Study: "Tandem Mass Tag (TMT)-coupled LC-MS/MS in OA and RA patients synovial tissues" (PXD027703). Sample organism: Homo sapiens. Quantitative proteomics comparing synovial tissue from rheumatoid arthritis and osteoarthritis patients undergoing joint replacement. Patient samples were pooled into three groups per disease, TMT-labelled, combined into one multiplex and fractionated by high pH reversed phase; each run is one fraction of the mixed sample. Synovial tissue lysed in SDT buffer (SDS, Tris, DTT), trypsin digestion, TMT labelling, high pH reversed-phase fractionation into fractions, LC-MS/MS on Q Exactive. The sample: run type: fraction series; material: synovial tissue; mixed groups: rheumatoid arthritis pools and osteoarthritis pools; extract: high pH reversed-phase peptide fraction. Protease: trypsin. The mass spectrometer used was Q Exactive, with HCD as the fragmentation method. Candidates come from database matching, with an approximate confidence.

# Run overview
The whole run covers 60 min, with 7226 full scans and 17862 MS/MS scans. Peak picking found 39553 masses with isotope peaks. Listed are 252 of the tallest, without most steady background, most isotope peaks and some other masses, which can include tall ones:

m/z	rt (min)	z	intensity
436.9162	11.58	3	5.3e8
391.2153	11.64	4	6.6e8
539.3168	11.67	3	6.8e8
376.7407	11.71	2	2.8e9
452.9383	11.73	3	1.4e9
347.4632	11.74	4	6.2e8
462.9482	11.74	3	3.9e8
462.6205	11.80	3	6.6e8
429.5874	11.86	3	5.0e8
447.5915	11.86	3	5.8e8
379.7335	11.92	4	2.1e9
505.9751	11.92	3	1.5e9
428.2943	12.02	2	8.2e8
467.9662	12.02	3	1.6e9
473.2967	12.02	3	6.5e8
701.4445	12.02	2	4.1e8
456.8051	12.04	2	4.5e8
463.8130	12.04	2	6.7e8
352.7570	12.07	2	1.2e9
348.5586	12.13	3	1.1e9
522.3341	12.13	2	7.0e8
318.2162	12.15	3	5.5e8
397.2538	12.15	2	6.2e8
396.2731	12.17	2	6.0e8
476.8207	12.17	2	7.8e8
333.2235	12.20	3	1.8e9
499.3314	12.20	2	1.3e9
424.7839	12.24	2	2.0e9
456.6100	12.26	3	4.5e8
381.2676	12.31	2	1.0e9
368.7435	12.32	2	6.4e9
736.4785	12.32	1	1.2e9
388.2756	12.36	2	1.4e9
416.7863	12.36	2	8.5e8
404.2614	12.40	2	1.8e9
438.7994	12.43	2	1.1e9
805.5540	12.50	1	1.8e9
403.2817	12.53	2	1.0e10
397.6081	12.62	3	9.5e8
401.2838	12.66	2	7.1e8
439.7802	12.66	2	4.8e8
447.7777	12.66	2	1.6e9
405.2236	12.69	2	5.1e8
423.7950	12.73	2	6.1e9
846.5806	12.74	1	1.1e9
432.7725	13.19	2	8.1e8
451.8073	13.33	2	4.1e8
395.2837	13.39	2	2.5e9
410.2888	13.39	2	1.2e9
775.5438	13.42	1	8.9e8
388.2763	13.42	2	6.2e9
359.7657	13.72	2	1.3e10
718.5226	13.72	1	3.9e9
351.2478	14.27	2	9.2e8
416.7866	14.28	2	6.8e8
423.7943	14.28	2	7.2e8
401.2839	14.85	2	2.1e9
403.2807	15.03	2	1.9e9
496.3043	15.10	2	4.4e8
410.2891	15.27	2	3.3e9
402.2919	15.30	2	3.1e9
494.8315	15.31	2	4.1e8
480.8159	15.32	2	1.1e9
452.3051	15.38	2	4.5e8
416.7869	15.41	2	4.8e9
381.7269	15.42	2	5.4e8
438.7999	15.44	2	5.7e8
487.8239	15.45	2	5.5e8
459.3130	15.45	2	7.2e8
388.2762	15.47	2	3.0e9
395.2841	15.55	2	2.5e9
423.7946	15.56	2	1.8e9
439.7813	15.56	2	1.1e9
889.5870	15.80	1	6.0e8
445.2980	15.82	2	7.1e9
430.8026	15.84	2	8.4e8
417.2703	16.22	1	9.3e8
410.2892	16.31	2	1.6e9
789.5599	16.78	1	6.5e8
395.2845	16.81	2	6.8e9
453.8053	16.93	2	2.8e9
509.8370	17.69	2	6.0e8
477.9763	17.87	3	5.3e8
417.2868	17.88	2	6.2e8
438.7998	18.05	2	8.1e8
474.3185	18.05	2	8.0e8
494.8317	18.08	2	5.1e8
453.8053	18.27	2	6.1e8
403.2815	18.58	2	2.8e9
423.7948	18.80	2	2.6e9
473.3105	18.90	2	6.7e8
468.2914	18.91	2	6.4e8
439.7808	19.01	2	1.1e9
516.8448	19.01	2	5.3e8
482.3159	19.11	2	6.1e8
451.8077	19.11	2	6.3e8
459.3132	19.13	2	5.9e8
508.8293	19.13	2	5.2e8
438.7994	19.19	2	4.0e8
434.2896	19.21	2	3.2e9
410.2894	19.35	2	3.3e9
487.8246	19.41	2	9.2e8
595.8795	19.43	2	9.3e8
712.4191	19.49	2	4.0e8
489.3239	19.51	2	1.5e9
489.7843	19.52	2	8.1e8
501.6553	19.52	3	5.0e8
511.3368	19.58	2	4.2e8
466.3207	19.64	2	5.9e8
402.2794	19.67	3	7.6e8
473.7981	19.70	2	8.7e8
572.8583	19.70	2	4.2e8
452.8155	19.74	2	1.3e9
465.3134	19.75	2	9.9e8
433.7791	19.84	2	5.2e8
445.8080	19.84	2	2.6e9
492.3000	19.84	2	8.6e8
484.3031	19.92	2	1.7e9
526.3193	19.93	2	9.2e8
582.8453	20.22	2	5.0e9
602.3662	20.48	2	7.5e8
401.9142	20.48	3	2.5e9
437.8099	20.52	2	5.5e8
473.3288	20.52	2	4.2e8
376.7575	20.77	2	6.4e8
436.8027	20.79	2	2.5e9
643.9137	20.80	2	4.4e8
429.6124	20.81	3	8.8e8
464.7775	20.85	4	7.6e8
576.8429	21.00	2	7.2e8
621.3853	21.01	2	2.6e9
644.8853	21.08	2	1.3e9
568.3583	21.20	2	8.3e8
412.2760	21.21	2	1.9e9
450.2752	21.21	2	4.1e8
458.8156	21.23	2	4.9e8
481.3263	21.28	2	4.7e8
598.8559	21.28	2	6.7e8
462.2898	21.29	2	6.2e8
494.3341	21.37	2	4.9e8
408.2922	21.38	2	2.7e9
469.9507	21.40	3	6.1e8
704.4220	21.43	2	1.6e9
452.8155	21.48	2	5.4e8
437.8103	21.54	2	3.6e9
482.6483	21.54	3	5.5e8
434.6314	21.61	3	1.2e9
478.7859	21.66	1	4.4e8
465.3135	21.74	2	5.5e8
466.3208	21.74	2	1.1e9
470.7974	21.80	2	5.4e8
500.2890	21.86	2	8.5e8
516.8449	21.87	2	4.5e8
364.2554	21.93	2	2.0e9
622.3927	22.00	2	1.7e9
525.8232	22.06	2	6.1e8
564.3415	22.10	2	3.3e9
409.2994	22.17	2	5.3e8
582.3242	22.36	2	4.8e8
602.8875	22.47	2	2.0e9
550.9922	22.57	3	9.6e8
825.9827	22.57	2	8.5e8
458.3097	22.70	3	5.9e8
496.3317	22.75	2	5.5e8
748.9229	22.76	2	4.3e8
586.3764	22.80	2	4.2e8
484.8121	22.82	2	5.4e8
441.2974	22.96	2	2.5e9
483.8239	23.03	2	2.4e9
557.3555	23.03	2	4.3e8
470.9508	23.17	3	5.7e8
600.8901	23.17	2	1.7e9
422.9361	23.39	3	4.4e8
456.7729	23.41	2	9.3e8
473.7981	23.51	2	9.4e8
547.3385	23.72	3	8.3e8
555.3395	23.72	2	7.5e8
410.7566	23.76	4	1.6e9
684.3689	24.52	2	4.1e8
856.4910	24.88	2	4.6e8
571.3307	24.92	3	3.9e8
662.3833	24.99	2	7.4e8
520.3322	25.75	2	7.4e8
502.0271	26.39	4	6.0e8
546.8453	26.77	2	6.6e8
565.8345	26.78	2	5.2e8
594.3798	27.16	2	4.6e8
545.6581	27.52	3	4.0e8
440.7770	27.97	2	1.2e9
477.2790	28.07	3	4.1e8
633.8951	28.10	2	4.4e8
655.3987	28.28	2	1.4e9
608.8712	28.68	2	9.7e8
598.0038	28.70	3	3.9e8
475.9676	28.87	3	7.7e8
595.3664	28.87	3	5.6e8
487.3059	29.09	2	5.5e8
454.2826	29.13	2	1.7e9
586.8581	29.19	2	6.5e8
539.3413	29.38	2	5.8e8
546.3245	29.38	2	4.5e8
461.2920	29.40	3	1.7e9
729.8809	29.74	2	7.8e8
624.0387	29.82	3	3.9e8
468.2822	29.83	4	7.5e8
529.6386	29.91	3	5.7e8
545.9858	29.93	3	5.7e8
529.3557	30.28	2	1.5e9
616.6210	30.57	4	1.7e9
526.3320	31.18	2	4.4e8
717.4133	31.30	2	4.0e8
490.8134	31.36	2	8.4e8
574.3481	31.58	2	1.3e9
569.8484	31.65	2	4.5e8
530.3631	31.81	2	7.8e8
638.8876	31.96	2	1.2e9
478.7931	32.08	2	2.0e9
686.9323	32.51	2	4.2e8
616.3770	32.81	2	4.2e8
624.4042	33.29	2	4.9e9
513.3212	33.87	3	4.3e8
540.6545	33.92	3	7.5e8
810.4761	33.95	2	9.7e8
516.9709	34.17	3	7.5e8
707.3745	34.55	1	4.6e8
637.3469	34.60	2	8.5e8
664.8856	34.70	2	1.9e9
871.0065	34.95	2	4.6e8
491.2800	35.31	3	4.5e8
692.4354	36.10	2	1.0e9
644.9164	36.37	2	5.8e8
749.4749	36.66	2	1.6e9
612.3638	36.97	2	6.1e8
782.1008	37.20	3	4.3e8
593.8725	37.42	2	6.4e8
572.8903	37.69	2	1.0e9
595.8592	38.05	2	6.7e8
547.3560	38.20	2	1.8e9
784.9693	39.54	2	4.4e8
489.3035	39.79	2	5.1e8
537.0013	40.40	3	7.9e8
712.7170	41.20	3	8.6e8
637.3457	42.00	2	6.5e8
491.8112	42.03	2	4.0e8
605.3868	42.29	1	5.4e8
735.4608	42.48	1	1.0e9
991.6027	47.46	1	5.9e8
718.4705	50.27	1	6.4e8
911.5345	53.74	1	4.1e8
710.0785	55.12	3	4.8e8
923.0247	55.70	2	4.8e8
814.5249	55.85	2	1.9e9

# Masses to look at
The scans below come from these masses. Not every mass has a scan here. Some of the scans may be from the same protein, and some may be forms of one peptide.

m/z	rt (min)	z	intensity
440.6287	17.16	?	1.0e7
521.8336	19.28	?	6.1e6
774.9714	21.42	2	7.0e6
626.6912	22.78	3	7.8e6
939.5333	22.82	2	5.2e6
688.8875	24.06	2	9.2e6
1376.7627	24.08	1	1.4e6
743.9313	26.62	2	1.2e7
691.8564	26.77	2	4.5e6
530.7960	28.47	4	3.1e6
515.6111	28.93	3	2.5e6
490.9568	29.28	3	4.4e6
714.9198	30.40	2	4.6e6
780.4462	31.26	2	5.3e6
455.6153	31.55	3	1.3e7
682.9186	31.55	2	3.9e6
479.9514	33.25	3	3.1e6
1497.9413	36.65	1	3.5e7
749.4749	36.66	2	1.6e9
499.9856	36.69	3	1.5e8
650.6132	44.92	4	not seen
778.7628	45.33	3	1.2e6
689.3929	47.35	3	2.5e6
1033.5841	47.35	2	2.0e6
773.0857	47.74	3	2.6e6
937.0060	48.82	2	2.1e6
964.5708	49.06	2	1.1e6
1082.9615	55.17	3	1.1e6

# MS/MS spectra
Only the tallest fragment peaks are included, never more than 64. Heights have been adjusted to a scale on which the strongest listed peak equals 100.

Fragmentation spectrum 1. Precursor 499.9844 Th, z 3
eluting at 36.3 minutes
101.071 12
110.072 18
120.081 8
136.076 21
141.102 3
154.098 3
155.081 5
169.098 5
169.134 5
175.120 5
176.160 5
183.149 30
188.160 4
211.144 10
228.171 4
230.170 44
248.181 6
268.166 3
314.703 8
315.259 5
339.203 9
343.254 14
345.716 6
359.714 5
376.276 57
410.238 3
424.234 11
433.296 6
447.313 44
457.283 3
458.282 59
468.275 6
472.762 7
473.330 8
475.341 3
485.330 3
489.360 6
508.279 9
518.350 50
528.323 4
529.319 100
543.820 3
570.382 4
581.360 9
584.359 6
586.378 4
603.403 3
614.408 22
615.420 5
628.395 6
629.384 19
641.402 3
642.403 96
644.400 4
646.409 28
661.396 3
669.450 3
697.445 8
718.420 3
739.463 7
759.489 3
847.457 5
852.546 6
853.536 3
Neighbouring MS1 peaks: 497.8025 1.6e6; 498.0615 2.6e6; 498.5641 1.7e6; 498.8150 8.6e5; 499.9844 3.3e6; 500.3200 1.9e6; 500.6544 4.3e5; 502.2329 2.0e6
Peak assignments: 376.276 [y1] | 447.313 [y2] | 518.350 [y3] | 646.409 [y4] | 759.489 [y5] | 343.254 [b1] | 458.282 [b2] | 529.319 [b3] | 642.403 [b4] | 739.463 [b5] | 852.546 [b6] | 628.395 [y4-H2O] | 629.384 [y4-NH3] | 315.259 [a1] | 614.408 [a4] | 183.149 [int. IP-CO] | 211.144 [int. IP] | 339.203 [int. PIQ] | 410.238 [int. PIQA] | 101.071 [imm Q] | 230.170 [intact tag]
Putative peptide: [+229.1629]-LDAIPIQAAK[+229.1629] (confidence 0.99)
Source protein: Nebulin (NEB, P20929)

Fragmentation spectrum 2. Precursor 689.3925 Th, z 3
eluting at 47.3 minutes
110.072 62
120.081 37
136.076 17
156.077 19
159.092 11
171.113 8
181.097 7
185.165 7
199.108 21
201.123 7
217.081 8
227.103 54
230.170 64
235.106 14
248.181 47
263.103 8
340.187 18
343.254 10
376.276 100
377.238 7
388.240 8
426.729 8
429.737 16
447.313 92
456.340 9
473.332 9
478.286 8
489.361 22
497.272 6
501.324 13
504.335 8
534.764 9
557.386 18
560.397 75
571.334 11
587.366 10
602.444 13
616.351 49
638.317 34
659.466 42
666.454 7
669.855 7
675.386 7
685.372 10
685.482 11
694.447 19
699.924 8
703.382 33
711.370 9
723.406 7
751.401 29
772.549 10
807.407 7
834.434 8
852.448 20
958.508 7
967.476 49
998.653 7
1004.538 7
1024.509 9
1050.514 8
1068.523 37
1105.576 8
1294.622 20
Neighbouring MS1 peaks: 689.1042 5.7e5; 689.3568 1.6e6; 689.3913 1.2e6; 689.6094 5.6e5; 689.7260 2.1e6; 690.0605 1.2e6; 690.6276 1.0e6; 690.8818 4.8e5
Peak assignments: 376.276 [y1] | 447.313 [y2] | 560.397 [y3] | 659.466 [y4] | 772.549 [y5] | 998.653 [y7] | 377.238 [b1] | 478.286 [b2] | 638.317 [b3] | 751.401 [b4] | 852.448 [b5] | 967.476 [b6] | 1068.523 [b7] | 1294.622 [b9] | 834.434 [b5-H2O] | 1050.514 [b7-H2O] | 723.406 [a4] | 171.113 [int. TP-CO] | 181.097 [int. TP-H2O] | 199.108 [int. TP] | 217.081 [int. TD] | 227.103 [int. PE] | 340.187 [int. PEI] | 120.081 [imm F] | 230.170 [intact tag]
Putative peptide: [+229.1629]-FTC[+57.0215]ITDTPEIVLAK[+229.1629] (confidence 0.99)
Source protein: Nebulin (NEB, P20929)

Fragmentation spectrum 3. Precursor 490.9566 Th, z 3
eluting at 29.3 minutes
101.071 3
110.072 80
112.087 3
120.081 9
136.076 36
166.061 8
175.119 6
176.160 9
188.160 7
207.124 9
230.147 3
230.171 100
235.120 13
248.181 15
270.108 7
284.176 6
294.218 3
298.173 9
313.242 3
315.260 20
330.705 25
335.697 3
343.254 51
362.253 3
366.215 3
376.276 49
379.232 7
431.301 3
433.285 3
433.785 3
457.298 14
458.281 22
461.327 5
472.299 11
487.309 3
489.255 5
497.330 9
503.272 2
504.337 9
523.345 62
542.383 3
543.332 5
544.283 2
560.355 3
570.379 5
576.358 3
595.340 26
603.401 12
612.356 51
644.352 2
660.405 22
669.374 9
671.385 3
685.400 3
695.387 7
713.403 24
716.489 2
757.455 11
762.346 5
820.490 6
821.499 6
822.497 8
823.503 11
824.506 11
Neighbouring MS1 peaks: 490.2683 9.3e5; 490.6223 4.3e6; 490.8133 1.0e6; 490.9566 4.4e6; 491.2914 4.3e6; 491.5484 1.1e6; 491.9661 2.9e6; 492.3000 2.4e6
Peak assignments: 376.276 [y1] | 523.345 [y2] | 660.405 [y3] | 330.705 [y3++] | 757.455 [y4] | 379.232 [y4++] | 343.254 [b1] | 497.330 [b3] | 612.356 [b4] | 713.403 [b5] | 695.387 [b5-H2O] | 315.260 [a1] | 207.124 [int. PH-CO] | 235.120 [int. PH] | 270.108 [int. PGD] | 110.072 [imm H] | 120.081 [imm F] | 230.171 [intact tag]
Putative peptide: [+229.1629]-LPGDTPHFK[+229.1629] via the M+1 peak (confidence 0.99)
Source protein: Nebulin (NEB, P20929)

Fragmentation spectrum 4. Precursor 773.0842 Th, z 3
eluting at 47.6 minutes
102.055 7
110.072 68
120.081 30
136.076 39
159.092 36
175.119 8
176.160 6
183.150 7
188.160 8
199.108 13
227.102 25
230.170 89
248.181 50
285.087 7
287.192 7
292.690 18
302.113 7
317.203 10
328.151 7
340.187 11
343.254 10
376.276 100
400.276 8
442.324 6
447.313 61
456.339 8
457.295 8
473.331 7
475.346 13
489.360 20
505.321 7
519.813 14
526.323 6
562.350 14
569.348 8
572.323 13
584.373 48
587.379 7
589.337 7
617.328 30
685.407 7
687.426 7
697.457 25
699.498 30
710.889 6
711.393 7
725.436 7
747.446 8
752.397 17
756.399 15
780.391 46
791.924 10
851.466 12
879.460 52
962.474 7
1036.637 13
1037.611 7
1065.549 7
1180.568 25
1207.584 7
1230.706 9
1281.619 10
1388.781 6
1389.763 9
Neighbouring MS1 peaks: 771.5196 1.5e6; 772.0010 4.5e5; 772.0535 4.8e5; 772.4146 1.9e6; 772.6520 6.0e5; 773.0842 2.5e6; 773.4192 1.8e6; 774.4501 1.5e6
Peak assignments: 376.276 [y1] | 447.313 [y2] | 584.373 [y3] | 292.690 [y3++] | 697.457 [y4] | 1036.637 [y7] | 569.348 [y8++] | 287.192 [b1] | 400.276 [b2] | 457.295 [b3] | 617.328 [b4] | 780.391 [b5] | 879.460 [b6] | 1065.549 [b7] | 1180.568 [b8] | 1281.619 [b9] | 710.889 [y10-H2O++] | 589.337 [a4] | 752.397 [a5] | 851.466 [a6] | 199.108 [int. TP] | 227.102 [int. PE] | 302.113 [int. WD] | 328.151 [int. TPE] | 340.187 [int. PEI] | 102.055 [imm E] | 110.072 [imm H] | 136.076 [imm Y] | 159.092 [imm W] | 230.170 [intact tag] | 711.393 [y10-H2O++ isotope]
Putative peptide: [+229.1629]-GIGC[+57.0215]YVWDTPEILHAK[+229.1629] (confidence 0.99)
Source protein: Nebulin (NEB, P20929)

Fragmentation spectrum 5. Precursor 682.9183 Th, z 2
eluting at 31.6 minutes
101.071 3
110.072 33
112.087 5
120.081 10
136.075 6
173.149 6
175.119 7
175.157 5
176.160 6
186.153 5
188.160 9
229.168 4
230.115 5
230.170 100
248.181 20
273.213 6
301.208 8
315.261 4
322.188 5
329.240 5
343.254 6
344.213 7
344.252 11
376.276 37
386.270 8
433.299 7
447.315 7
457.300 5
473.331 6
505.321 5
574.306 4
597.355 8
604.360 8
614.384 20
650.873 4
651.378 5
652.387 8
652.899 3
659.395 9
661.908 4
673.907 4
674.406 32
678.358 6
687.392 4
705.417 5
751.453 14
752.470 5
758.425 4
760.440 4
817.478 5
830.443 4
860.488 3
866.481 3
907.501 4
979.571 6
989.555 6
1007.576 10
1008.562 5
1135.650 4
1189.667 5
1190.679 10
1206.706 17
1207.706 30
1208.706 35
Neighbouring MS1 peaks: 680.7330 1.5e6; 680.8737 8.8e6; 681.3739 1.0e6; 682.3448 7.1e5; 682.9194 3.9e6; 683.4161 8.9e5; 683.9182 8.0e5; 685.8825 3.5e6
Peak assignments: 376.276 [y1] | 505.321 [y2] | 652.387 [y3] | 751.453 [y4] | 866.481 [y5] | 979.571 [y6] | 386.270 [b1] | 614.384 [b3] | 989.555 [b6] | 597.355 [b3-NH3] | 673.907 [precursor-H2O++] | 674.406 [precursor-NH3++] | 112.087 [imm R-NH3] | 120.081 [imm F] | 230.170 [intact tag]
Putative peptide: [+229.1629]-RLDVFEK[+229.1629] (confidence 0.99)
Source protein: 26S proteasome non-ATPase regulatory subunit 1 (PSMD1, Q99460)

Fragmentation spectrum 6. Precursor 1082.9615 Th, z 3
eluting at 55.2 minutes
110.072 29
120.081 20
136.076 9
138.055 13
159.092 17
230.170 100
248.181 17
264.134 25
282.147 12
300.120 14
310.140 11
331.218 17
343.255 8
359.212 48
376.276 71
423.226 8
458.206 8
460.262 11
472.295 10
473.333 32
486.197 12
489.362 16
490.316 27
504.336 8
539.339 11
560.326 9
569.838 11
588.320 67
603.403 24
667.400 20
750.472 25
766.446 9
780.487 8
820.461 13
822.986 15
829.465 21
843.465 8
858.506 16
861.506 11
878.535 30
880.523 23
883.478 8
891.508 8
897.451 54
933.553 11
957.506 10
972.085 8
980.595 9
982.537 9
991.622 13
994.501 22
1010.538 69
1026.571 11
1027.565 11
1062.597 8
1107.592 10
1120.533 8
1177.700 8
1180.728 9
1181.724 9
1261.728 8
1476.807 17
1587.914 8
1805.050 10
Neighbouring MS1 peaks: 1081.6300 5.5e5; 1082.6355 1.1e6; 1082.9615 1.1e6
Peak assignments: 376.276 [y1] | 489.362 [y2] | 820.461 [y5] | 933.553 [y6] | 1261.728 [y9] | 343.255 [b1] | 766.446 [b10++] | 822.986 [b11++] | 858.506 [b12++] | 230.170 [intact tag]
Putative peptide: [+229.1629]-LSVTDDK[+229.1629]NTVLALRNTLIESDLK[+229.1629] via the M+1 peak (confidence 0.85); or [+229.1629]-LSVTDDK[+229.1629]NTVLALRN[+0.9840]TLIESDLK[+229.1629] (confidence 0.05)
The extra dalton could be deamidation or an isotope peak.
Source protein: Nebulin (NEB, P20929)

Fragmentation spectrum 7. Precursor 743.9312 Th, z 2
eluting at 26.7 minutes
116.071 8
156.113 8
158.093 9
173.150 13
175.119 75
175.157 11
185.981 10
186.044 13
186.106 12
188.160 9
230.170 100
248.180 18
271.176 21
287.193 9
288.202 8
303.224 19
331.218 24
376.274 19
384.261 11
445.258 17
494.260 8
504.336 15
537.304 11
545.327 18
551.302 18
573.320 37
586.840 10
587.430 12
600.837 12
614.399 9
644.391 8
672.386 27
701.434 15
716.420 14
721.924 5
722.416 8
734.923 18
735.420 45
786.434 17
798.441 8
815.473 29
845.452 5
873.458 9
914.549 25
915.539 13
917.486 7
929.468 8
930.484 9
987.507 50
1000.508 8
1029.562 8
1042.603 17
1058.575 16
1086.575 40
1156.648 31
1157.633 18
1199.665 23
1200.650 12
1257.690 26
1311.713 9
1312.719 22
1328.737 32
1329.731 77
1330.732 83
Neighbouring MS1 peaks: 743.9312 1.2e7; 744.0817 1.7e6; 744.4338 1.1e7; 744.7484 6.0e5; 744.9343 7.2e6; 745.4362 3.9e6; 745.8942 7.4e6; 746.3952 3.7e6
Peak assignments: 175.119 [y1] | 288.202 [y2] | 614.399 [y6] | 701.434 [y7] | 815.473 [y8] | 914.549 [y9] | 1042.603 [y10] | 1156.648 [y11] | 331.218 [b1] | 445.258 [b2] | 573.320 [b3] | 672.386 [b4] | 786.434 [b5] | 873.458 [b6] | 930.484 [b7] | 987.507 [b8] | 1086.575 [b9] | 1199.665 [b10] | 158.093 [y1-NH3] | 271.176 [y2-NH3] | 384.261 [y3-NH3] | 798.441 [y8-NH3] | 303.224 [a1] | 545.327 [a3] | 644.391 [a4] | 1058.575 [a9] | 734.923 [precursor-H2O++] | 735.420 [precursor-NH3++] | 230.170 [intact tag]
Putative peptide: [+229.1629]-TNQVNSGGVLLR (confidence 0.99)
Source protein: Complement C1q subcomponent subunit C (C1QC, P02747)

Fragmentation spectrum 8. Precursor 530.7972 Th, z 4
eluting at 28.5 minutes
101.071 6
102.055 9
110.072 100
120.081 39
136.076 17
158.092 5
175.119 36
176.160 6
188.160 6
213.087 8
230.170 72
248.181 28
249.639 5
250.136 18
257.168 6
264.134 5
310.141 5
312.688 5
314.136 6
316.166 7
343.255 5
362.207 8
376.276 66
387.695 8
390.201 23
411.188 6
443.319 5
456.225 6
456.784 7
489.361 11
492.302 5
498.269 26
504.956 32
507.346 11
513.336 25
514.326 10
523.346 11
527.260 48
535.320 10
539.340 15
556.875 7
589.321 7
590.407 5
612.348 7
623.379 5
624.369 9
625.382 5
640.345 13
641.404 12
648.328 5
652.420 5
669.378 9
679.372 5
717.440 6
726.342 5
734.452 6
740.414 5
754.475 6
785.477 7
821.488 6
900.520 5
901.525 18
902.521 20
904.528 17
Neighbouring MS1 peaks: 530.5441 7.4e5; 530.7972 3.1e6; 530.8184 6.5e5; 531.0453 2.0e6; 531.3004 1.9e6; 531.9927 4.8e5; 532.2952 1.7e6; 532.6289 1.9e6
Peak assignments: 376.276 [y1] | 513.336 [y2] | 257.168 [y2++] | 754.475 [y4] | 535.320 [y7++] | 740.414 [y11++] | 390.201 [b1] | 527.260 [b2] | 264.134 [b2++] | 640.345 [b3] | 623.379 [y3-H2O] | 624.369 [y3-NH3] | 312.688 [y3-NH3++] | 362.207 [a1] | 612.348 [a3] | 213.087 [int. PD] | 310.141 [int. PPD] | 314.136 [int. PDT] | 316.166 [int. PAF] | 411.188 [int. PPDT] | 101.071 [imm Q] | 110.072 [imm H] | 120.081 [imm F] | 230.170 [intact tag]
Putative peptide: [+229.1629]-C[+57.0215]HIPPDTPAFIQHK[+229.1629] via the M+1 peak (confidence 0.99)
Source protein: Nebulin (NEB, P20929)

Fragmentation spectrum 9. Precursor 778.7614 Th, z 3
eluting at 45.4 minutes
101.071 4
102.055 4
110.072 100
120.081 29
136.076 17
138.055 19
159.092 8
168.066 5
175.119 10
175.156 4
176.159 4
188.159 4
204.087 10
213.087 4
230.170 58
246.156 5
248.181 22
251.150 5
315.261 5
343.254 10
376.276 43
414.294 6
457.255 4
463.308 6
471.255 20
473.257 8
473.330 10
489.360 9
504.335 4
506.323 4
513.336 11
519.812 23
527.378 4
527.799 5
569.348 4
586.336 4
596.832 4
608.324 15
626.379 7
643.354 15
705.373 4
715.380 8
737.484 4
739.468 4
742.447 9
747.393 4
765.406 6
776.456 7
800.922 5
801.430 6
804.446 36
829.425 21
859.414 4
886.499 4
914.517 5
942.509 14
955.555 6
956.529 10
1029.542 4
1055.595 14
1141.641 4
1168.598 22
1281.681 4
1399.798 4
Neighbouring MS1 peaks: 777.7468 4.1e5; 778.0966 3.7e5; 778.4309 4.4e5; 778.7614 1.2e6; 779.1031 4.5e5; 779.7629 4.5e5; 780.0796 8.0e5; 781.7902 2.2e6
Peak assignments: 376.276 [y1] | 513.336 [y2] | 742.447 [y4] | 955.555 [y6] | 1141.641 [y7] | 473.257 [b2] | 586.336 [b3] | 715.380 [b4] | 829.425 [b5] | 942.509 [b6] | 1055.595 [b7] | 596.832 [b8++] | 801.430 [a5] | 914.517 [a6] | 101.071 [imm Q] | 102.055 [imm E] | 110.072 [imm H] | 159.092 [imm W] | 230.170 [intact tag]
Putative peptide: [+229.1629]-QDIENILHWNVTQHK[+229.1629] via the M+1 peak (confidence 0.95)
Source protein: Cytoplasmic aconitate hydratase (ACO1, P21399)

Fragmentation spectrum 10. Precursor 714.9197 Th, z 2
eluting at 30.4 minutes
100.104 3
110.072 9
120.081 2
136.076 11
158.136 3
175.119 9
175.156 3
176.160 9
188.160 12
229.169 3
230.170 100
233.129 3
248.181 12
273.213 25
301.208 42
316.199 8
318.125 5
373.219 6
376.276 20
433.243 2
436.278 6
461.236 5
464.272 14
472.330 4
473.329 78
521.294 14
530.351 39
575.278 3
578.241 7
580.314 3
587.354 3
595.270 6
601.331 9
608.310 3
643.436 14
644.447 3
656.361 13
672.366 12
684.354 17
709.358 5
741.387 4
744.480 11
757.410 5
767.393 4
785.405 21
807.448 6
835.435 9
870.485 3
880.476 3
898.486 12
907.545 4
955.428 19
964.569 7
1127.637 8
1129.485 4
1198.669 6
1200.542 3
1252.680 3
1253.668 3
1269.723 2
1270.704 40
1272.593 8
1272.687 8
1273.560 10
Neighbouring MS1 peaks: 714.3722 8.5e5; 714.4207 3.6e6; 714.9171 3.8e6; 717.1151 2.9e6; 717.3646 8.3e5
Peak assignments: 376.276 [y1] | 473.329 [y2] | 530.351 [y3] | 643.436 [y4] | 744.480 [y5] | 907.545 [y6] | 964.569 [y7] | 1127.637 [y8] | 301.208 [b1] | 464.272 [b2] | 521.294 [b3] | 684.354 [b4] | 785.405 [b5] | 898.486 [b6] | 767.393 [b5-H2O] | 880.476 [b6-H2O] | 273.213 [a1] | 436.278 [a2] | 656.361 [a4] | 757.410 [a5] | 136.076 [imm Y] | 230.170 [intact tag]
Putative peptide: [+229.1629]-AYGYTLGPK[+229.1629] via the M+1 peak (confidence 0.99)
Source protein: Nebulin (NEB, P20929)

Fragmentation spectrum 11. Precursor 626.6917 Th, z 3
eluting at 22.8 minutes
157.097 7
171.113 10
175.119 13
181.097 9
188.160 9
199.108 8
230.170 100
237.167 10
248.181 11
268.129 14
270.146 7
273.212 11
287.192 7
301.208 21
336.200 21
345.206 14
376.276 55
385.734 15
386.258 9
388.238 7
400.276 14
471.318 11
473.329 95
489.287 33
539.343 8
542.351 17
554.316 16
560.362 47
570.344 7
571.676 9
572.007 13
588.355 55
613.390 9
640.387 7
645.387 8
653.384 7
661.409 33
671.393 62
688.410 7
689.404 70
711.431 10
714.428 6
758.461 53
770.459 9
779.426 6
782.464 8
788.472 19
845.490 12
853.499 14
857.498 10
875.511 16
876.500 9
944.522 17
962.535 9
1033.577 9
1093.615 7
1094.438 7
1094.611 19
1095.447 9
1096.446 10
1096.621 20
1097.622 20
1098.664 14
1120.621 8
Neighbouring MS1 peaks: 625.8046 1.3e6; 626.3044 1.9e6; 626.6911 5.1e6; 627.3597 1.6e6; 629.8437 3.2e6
Peak assignments: 376.276 [y1] | 473.329 [y2] | 237.167 [y2++] | 560.362 [y3] | 661.409 [y4] | 758.461 [y5] | 845.490 [y6] | 287.192 [b1] | 388.238 [b2] | 489.287 [b3] | 588.355 [b4] | 689.404 [b5] | 788.472 [b6] | 875.511 [b7] | 962.535 [b8] | 1033.577 [b9] | 542.351 [y3-H2O] | 570.344 [b4-H2O] | 671.393 [b5-H2O] | 770.459 [b6-H2O] | 857.498 [b7-H2O] | 944.522 [b8-H2O] | 171.113 [int. PT-CO] | 181.097 [int. PT-H2O] | 199.108 [int. PT] | 230.170 [intact tag]
Putative peptide: [+229.1629]-GTTVTVSSASPTSPK[+229.1629] (confidence 0.99)
Source protein: Immunoglobulin alpha-2 heavy chain (P0DOX2)

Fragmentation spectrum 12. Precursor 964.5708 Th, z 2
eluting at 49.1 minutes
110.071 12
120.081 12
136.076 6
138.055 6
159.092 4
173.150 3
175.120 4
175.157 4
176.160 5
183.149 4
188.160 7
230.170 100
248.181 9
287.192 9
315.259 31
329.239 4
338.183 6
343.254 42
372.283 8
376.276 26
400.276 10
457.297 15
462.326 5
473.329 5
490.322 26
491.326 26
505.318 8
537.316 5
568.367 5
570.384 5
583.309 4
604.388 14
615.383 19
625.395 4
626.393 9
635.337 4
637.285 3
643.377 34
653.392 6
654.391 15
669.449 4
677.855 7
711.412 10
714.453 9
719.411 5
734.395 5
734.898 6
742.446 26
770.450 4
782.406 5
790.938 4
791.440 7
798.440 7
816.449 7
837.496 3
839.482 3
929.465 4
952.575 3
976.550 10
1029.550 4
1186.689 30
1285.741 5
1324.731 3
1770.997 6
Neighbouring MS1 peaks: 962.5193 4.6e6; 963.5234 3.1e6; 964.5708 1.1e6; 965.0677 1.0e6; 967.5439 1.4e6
Peak assignments: 376.276 [y1] | 505.318 [y2] | 604.388 [y3] | 976.550 [y7] | 1186.689 [y9] | 287.192 [b1] | 400.276 [b2] | 457.297 [b3] | 643.377 [b4] | 742.446 [b5] | 952.575 [b7] | 372.283 [a2] | 615.383 [a4] | 714.453 [a5] | 583.309 [int. PIGSVE] | 159.092 [imm W] | 230.170 [intact tag]
Putative peptide: [+229.1629]-GIGWVPIGSVEVEK[+229.1629] (confidence 0.99)
Source protein: Nebulin (NEB, P20929)

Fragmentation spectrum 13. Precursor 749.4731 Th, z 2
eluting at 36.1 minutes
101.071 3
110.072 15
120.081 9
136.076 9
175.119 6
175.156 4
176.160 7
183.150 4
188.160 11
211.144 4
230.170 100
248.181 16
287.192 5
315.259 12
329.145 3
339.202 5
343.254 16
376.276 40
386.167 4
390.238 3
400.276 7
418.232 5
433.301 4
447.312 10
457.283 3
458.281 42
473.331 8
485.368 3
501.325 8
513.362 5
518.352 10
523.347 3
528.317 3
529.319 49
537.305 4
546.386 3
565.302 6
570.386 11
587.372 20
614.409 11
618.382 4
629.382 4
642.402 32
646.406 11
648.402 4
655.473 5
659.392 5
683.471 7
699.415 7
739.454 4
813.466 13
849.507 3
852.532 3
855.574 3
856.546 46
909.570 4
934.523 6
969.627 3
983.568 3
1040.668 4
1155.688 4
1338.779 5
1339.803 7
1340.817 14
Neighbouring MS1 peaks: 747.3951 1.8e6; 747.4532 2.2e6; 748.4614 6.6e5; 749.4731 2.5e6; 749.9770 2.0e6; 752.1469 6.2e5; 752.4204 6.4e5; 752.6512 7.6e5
The same neutral mass as scan 1, at another charge and at about the same time. The peaks in common include scan 1's b3, b4, b5, b6, y1, y2, y3 and y4.
Peak assignments: 376.276 [y1] | 447.312 [y2] | 518.352 [y3] | 646.406 [y4] | 856.546 [y6] | 969.627 [y7] | 1040.668 [y8] | 1155.688 [y9] | 343.254 [b1] | 458.281 [b2] | 529.319 [b3] | 642.402 [b4] | 739.454 [b5] | 852.532 [b6] | 629.382 [y4-NH3] | 315.259 [a1] | 501.325 [a3] | 614.409 [a4] | 183.150 [int. IP-CO] | 211.144 [int. IP] | 339.202 [int. PIQ] | 101.071 [imm Q] | 230.170 [intact tag]
Putative peptide: [+229.1629]-LDAIPIQAAK[+229.1629] (confidence 0.99)
Source protein: Nebulin (NEB, P20929)

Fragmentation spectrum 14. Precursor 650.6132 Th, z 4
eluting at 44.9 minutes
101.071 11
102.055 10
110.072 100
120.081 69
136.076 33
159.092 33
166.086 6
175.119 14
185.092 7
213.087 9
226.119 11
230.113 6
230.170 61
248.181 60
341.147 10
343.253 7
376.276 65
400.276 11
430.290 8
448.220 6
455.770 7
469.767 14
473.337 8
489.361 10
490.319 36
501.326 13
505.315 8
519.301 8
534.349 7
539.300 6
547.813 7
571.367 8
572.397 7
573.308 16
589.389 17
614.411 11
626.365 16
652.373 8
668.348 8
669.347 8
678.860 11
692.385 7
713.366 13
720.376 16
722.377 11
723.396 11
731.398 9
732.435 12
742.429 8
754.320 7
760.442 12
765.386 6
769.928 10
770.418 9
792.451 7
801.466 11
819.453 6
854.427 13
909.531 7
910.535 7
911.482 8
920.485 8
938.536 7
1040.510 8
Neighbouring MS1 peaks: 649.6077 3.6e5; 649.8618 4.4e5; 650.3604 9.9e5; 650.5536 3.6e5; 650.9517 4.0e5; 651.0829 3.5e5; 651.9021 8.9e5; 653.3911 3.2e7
Peak assignments: 376.276 [y1] | 490.319 [y2] | 589.389 [y3] | 801.466 [b6] | 938.536 [b7] | 469.767 [b7++] | 519.301 [b8++] | 547.813 [b9++] | 678.860 [b11++] | 722.377 [b12++] | 539.300 [b9-NH3++] | 713.366 [b12-H2O++] | 910.535 [a7] | 341.147 [int. PDQ] | 101.071 [imm Q] | 110.072 [imm H] | 120.081 [imm F] | 230.170 [intact tag]
Putative peptide: [+229.1629]-NLSLSGHVGFDSLPDQLVNK[+229.1629] via the M+1 peak (confidence 0.90)
Source protein: Septin-11 (SEPTIN11, Q9NVA2)

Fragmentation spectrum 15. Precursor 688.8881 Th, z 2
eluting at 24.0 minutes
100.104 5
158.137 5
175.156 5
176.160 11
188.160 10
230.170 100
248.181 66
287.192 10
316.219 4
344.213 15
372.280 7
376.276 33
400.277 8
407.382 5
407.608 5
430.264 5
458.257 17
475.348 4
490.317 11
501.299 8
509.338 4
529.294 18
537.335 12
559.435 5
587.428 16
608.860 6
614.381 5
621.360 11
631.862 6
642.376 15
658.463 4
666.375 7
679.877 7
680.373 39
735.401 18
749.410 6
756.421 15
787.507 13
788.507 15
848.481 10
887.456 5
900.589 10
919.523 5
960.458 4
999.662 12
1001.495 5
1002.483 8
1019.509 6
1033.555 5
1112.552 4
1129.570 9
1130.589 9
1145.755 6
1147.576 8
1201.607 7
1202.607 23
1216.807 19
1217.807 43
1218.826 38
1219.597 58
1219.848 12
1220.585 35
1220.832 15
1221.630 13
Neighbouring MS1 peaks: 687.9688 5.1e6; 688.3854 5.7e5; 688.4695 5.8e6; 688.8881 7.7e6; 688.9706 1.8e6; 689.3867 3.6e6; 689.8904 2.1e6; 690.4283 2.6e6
Peak assignments: 376.276 [y1] | 490.317 [y2] | 621.360 [y3] | 735.401 [y4] | 848.481 [y5] | 919.523 [y6] | 1033.555 [y7] | 344.213 [b1] | 458.257 [b2] | 529.294 [b3] | 642.376 [b4] | 756.421 [b5] | 887.456 [b6] | 1001.495 [b7] | 316.219 [a1] | 430.264 [a2] | 501.299 [a3] | 614.381 [a4] | 679.877 [precursor-H2O++] | 680.373 [precursor-NH3++] | 230.170 [intact tag]
Putative peptide: [+229.1629]-NNALNMNK[+229.1629] (confidence 0.99)
Source protein: Nebulin (NEB, P20929)

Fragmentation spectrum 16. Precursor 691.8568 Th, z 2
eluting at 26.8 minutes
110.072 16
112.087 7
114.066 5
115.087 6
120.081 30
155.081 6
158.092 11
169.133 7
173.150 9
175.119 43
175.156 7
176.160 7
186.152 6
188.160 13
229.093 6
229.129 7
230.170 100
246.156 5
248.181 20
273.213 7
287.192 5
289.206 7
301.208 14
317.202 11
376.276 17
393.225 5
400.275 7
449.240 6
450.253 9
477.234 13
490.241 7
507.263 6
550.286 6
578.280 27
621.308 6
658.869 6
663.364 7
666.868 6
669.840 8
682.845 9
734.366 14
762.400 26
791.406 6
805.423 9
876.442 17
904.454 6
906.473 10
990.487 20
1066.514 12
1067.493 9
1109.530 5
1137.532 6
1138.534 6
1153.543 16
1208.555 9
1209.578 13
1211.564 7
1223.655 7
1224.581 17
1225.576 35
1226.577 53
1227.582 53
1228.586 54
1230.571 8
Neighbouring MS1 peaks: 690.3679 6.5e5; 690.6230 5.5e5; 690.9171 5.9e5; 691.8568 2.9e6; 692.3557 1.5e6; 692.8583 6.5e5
Peak assignments: 175.119 [y1] | 246.156 [y2] | 393.225 [y3] | 507.263 [y4] | 621.308 [y5] | 805.423 [y7] | 906.473 [y8] | 1066.514 [y9] | 317.202 [b1] | 477.234 [b2] | 578.280 [b3] | 762.400 [b5] | 876.442 [b6] | 990.487 [b7] | 158.092 [y1-NH3] | 229.129 [y2-NH3] | 490.241 [y4-NH3] | 289.206 [a1] | 449.240 [a2] | 550.286 [a3] | 682.845 [precursor-H2O++] | 112.087 [imm R-NH3] | 120.081 [imm F] | 230.170 [intact tag]
Putative peptide: [+229.1629]-SC[+57.0215]TLANNFAR (confidence 0.99)
Source protein: Nesprin-3 (SYNE3, Q6ZMZ3)

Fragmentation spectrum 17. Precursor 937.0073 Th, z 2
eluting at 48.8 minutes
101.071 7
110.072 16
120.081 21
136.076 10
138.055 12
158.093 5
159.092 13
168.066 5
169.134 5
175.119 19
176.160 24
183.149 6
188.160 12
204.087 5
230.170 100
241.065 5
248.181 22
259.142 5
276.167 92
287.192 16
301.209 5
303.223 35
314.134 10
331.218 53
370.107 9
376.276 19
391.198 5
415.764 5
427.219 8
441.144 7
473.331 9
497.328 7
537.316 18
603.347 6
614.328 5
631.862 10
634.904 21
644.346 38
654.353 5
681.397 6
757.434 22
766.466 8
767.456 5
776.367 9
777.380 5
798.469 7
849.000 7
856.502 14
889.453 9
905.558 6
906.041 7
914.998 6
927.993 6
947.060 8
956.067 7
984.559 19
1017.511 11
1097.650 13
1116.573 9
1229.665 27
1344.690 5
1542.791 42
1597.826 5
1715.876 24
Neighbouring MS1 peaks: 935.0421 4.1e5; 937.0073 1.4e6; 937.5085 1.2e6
Peak assignments: 175.119 [y1] | 276.167 [y2] | 391.198 [y3] | 776.367 [y6] | 889.453 [y7] | 1017.511 [y8] | 1116.573 [y9] | 1229.665 [y10] | 1344.690 [y11] | 1542.791 [y13] | 331.218 [b1] | 644.346 [b4] | 757.434 [b5] | 856.502 [b6] | 984.559 [b7] | 1097.650 [b8] | 158.093 [y1-NH3] | 259.142 [y2-NH3] | 303.223 [a1] | 927.993 [precursor-H2O++] | 314.134 [int. PTD] | 427.219 [int. PTDL] | 101.071 [imm Q] | 159.092 [imm W] | 230.170 [intact tag]
Putative peptide: [+229.1629]-TPTDLVQLWQADTR (confidence 0.99)
Source protein: Ankyrin repeat domain-containing protein 2 (ANKRD2, Q9GZV1)

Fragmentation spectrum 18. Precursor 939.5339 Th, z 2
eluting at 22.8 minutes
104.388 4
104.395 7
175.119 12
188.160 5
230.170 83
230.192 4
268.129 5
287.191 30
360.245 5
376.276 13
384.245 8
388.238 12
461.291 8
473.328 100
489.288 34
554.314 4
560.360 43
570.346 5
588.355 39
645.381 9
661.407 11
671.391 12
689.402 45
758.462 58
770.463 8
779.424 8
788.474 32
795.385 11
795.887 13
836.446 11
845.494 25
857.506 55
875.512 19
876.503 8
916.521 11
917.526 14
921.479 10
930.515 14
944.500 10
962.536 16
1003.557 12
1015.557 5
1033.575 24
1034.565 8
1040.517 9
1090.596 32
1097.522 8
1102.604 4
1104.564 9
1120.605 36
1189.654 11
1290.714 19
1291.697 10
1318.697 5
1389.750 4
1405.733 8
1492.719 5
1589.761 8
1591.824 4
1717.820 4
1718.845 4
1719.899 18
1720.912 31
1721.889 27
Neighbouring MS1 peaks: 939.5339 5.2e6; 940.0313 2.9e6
Same neutral mass as scan 11, in a different charge state and at about the same time. Recurring here: scan 11's b8, b9, y1, y2, y3, y4, y5 and y6.
Peak assignments: 376.276 [y1] | 473.328 [y2] | 560.360 [y3] | 661.407 [y4] | 758.462 [y5] | 845.494 [y6] | 916.521 [y7] | 1003.557 [y8] | 1090.596 [y9] | 1189.654 [y10] | 1290.714 [y11] | 287.191 [b1] | 388.238 [b2] | 489.288 [b3] | 588.355 [b4] | 689.402 [b5] | 788.474 [b6] | 875.512 [b7] | 962.536 [b8] | 1033.575 [b9] | 1120.605 [b10] | 1318.697 [b12] | 1405.733 [b13] | 570.346 [b4-H2O] | 671.391 [b5-H2O] | 770.463 [b6-H2O] | 857.506 [b7-H2O] | 1015.557 [b9-H2O] | 1102.604 [b10-H2O] | 360.245 [a2] | 461.291 [a3] | 930.515 [precursor-H2O++] | 230.170 [intact tag]
Putative peptide: [+229.1629]-GTTVTVSSASPTSPK[+229.1629] (confidence 0.99)
Source protein: Immunoglobulin alpha-2 heavy chain (P0DOX2)

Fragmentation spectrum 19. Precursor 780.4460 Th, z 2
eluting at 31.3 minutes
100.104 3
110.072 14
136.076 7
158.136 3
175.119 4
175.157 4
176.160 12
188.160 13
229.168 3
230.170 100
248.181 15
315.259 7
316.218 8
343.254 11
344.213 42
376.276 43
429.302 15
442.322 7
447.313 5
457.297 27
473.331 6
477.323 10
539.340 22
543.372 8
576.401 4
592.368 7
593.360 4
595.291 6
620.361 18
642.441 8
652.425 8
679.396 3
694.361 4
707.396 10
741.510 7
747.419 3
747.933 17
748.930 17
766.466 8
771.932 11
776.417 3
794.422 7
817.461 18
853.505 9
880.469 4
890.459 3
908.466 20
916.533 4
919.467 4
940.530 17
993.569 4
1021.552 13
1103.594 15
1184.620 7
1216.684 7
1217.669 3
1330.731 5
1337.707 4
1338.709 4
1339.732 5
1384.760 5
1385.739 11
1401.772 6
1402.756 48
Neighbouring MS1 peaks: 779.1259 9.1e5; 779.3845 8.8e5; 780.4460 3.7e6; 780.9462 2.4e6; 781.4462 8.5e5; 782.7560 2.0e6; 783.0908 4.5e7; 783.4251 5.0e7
Peak assignments: 376.276 [y1] | 539.340 [y2] | 652.425 [y3] | 766.466 [y4] | 853.505 [y5] | 940.530 [y6] | 1103.594 [y7] | 1216.684 [y8] | 344.213 [b1] | 457.297 [b2] | 620.361 [b3] | 707.396 [b4] | 794.422 [b5] | 908.466 [b6] | 1021.552 [b7] | 1184.620 [b8] | 776.417 [b5-H2O] | 890.459 [b6-H2O] | 316.218 [a1] | 429.302 [a2] | 592.368 [a3] | 679.396 [a4] | 880.469 [a6] | 771.932 [precursor-NH3++] | 136.076 [imm Y] | 230.170 [intact tag]
Putative peptide: [+229.1629]-NLYSSNLYK[+229.1629] (confidence 0.99)
Source protein: Nebulin (NEB, P20929)

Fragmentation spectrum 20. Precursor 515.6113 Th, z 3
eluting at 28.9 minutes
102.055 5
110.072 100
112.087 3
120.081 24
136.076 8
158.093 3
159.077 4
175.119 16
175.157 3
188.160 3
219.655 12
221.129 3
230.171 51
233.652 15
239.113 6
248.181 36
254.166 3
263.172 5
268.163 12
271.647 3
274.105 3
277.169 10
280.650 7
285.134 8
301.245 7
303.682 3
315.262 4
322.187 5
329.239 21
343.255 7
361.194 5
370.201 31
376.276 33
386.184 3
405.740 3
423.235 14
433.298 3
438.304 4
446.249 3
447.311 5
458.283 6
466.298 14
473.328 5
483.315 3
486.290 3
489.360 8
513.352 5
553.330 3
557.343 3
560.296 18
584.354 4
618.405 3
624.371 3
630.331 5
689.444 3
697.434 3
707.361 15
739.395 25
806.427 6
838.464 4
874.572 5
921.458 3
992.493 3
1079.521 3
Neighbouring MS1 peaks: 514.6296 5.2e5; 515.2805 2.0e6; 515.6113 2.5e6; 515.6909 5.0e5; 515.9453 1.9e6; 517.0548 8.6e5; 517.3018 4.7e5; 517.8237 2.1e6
Peak assignments: 175.119 [y1] | 322.187 [y2] | 423.235 [y3] | 560.296 [y4] | 280.650 [y4++] | 707.361 [y5] | 806.427 [y6] | 921.458 [y7] | 992.493 [y8] | 1079.521 [y9] | 329.239 [b1] | 466.298 [b2] | 233.652 [b2++] | 553.330 [b3] | 277.169 [b3++] | 624.371 [b4] | 739.395 [b5] | 370.201 [b5++] | 838.464 [b6] | 158.093 [y1-NH3] | 271.647 [y4-H2O++] | 268.163 [b3-H2O++] | 303.682 [b4-H2O++] | 361.194 [b5-H2O++] | 301.245 [a1] | 438.304 [a2] | 159.077 [int. SA] | 239.113 [int. HT] | 274.105 [int. SAD] | 285.134 [int. FH] | 386.184 [int. FHT] | 110.072 [imm H] | 112.087 [imm R-NH3] | 120.081 [imm F] | 230.171 [intact tag]
Putative peptide: [+229.1629]-VHSADVFHTFR (confidence 0.99)
Source protein: Prostacyclin synthase (PTGIS, Q16647)

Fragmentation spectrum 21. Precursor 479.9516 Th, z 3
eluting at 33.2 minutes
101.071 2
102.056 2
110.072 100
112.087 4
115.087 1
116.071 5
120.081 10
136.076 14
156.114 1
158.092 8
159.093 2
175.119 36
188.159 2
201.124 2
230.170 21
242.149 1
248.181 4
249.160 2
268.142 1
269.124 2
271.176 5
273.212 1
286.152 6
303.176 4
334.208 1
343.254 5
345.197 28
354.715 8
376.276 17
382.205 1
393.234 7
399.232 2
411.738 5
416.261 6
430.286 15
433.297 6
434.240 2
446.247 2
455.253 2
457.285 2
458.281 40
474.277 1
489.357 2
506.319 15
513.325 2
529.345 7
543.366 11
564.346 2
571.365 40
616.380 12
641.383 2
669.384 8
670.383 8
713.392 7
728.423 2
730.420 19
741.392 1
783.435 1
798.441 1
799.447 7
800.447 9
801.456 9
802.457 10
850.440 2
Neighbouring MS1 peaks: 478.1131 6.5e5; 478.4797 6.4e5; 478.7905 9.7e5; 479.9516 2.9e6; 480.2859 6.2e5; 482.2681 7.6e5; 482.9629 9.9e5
Peak assignments: 175.119 [y1] | 303.176 [y2] | 416.261 [y3] | 529.345 [y4] | 616.380 [y5] | 730.420 [y6] | 434.240 [y7++] | 345.197 [b1] | 458.281 [b2] | 571.365 [b3] | 354.715 [b4++] | 411.738 [b5++] | 455.253 [b6++] | 158.092 [y1-NH3] | 286.152 [y2-NH3] | 399.232 [y3-NH3] | 713.392 [y6-NH3] | 446.247 [b6-H2O++] | 430.286 [a2] | 543.366 [a3] | 474.277 [precursor-NH3+++] | 201.124 [int. SL] | 242.149 [int. LQ] | 101.071 [imm Q] | 110.072 [imm H] | 112.087 [imm R-NH3] | 230.170 [intact tag]
Putative peptide: [+229.1629]-DLLHNSLLQR (confidence 0.99)
Source protein: Nesprin-3 (SYNE3, Q6ZMZ3)

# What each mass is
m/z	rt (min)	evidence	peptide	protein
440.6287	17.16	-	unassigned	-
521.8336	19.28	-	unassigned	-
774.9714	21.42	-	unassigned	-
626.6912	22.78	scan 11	[+229.1629]-GTTVTVSSASPTSPK[+229.1629]	Immunoglobulin alpha-2 heavy chain (P0DOX2)
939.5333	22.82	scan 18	[+229.1629]-GTTVTVSSASPTSPK[+229.1629]	Immunoglobulin alpha-2 heavy chain (P0DOX2)
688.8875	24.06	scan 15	[+229.1629]-NNALNMNK[+229.1629]	NEB
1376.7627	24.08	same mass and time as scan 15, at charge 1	[+229.1629]-NNALNMNK[+229.1629]	NEB
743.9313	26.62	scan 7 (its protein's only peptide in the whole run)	[+229.1629]-TNQVNSGGVLLR	C1QC (rests on one peptide)
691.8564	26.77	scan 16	[+229.1629]-SC[+57.0215]TLANNFAR	SYNE3
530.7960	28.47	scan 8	[+229.1629]-C[+57.0215]HIPPDTPAFIQHK[+229.1629] via the M+1 peak	NEB
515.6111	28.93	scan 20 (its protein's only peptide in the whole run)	[+229.1629]-VHSADVFHTFR	PTGIS (rests on one peptide)
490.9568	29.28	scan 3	[+229.1629]-LPGDTPHFK[+229.1629] via the M+1 peak	NEB
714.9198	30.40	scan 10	[+229.1629]-AYGYTLGPK[+229.1629] via the M+1 peak	NEB
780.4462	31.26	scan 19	[+229.1629]-NLYSSNLYK[+229.1629]	NEB
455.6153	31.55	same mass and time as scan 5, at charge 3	[+229.1629]-RLDVFEK[+229.1629]	PSMD1
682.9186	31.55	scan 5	[+229.1629]-RLDVFEK[+229.1629]	PSMD1
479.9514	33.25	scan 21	[+229.1629]-DLLHNSLLQR	SYNE3
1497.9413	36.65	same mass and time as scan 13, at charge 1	[+229.1629]-LDAIPIQAAK[+229.1629]	NEB
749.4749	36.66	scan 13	[+229.1629]-LDAIPIQAAK[+229.1629]	NEB
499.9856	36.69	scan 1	[+229.1629]-LDAIPIQAAK[+229.1629]	NEB
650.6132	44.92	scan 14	[+229.1629]-NLSLSGHVGFDSLPDQLVNK[+229.1629] via the M+1 peak	SEPTIN11
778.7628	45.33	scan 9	[+229.1629]-QDIENILHWNVTQHK[+229.1629] via the M+1 peak	ACO1
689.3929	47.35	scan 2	[+229.1629]-FTC[+57.0215]ITDTPEIVLAK[+229.1629]	NEB
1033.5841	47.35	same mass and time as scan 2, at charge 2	[+229.1629]-FTC[+57.0215]ITDTPEIVLAK[+229.1629]	NEB
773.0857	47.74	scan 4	[+229.1629]-GIGC[+57.0215]YVWDTPEILHAK[+229.1629]	NEB
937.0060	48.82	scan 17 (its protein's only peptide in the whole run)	[+229.1629]-TPTDLVQLWQADTR	ANKRD2 (rests on one peptide)
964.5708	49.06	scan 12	[+229.1629]-GIGWVPIGSVEVEK[+229.1629]	NEB
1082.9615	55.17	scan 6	[+229.1629]-LSVTDDK[+229.1629]NTVLALRNTLIESDLK[+229.1629] via the M+1 peak	NEB

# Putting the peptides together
- Scans 1, 2, 3, 4, 6, 8, 10, 12, 13, 15 and 19: 10 peptides of Nebulin (NEB, P20929). These scans cover residues 537-550, 3199-3206, 3746-3755, 3879-3892, 3914-3927, 6398-6406, 6554-6569, 6664-6672, 6695-6703 and 7295-7317 of its 8525 residues.
- Scans 16 and 21: 2 peptides of Nesprin-3 (SYNE3, Q6ZMZ3). These scans cover residues 530-539 and 952-961 of its 975 residues.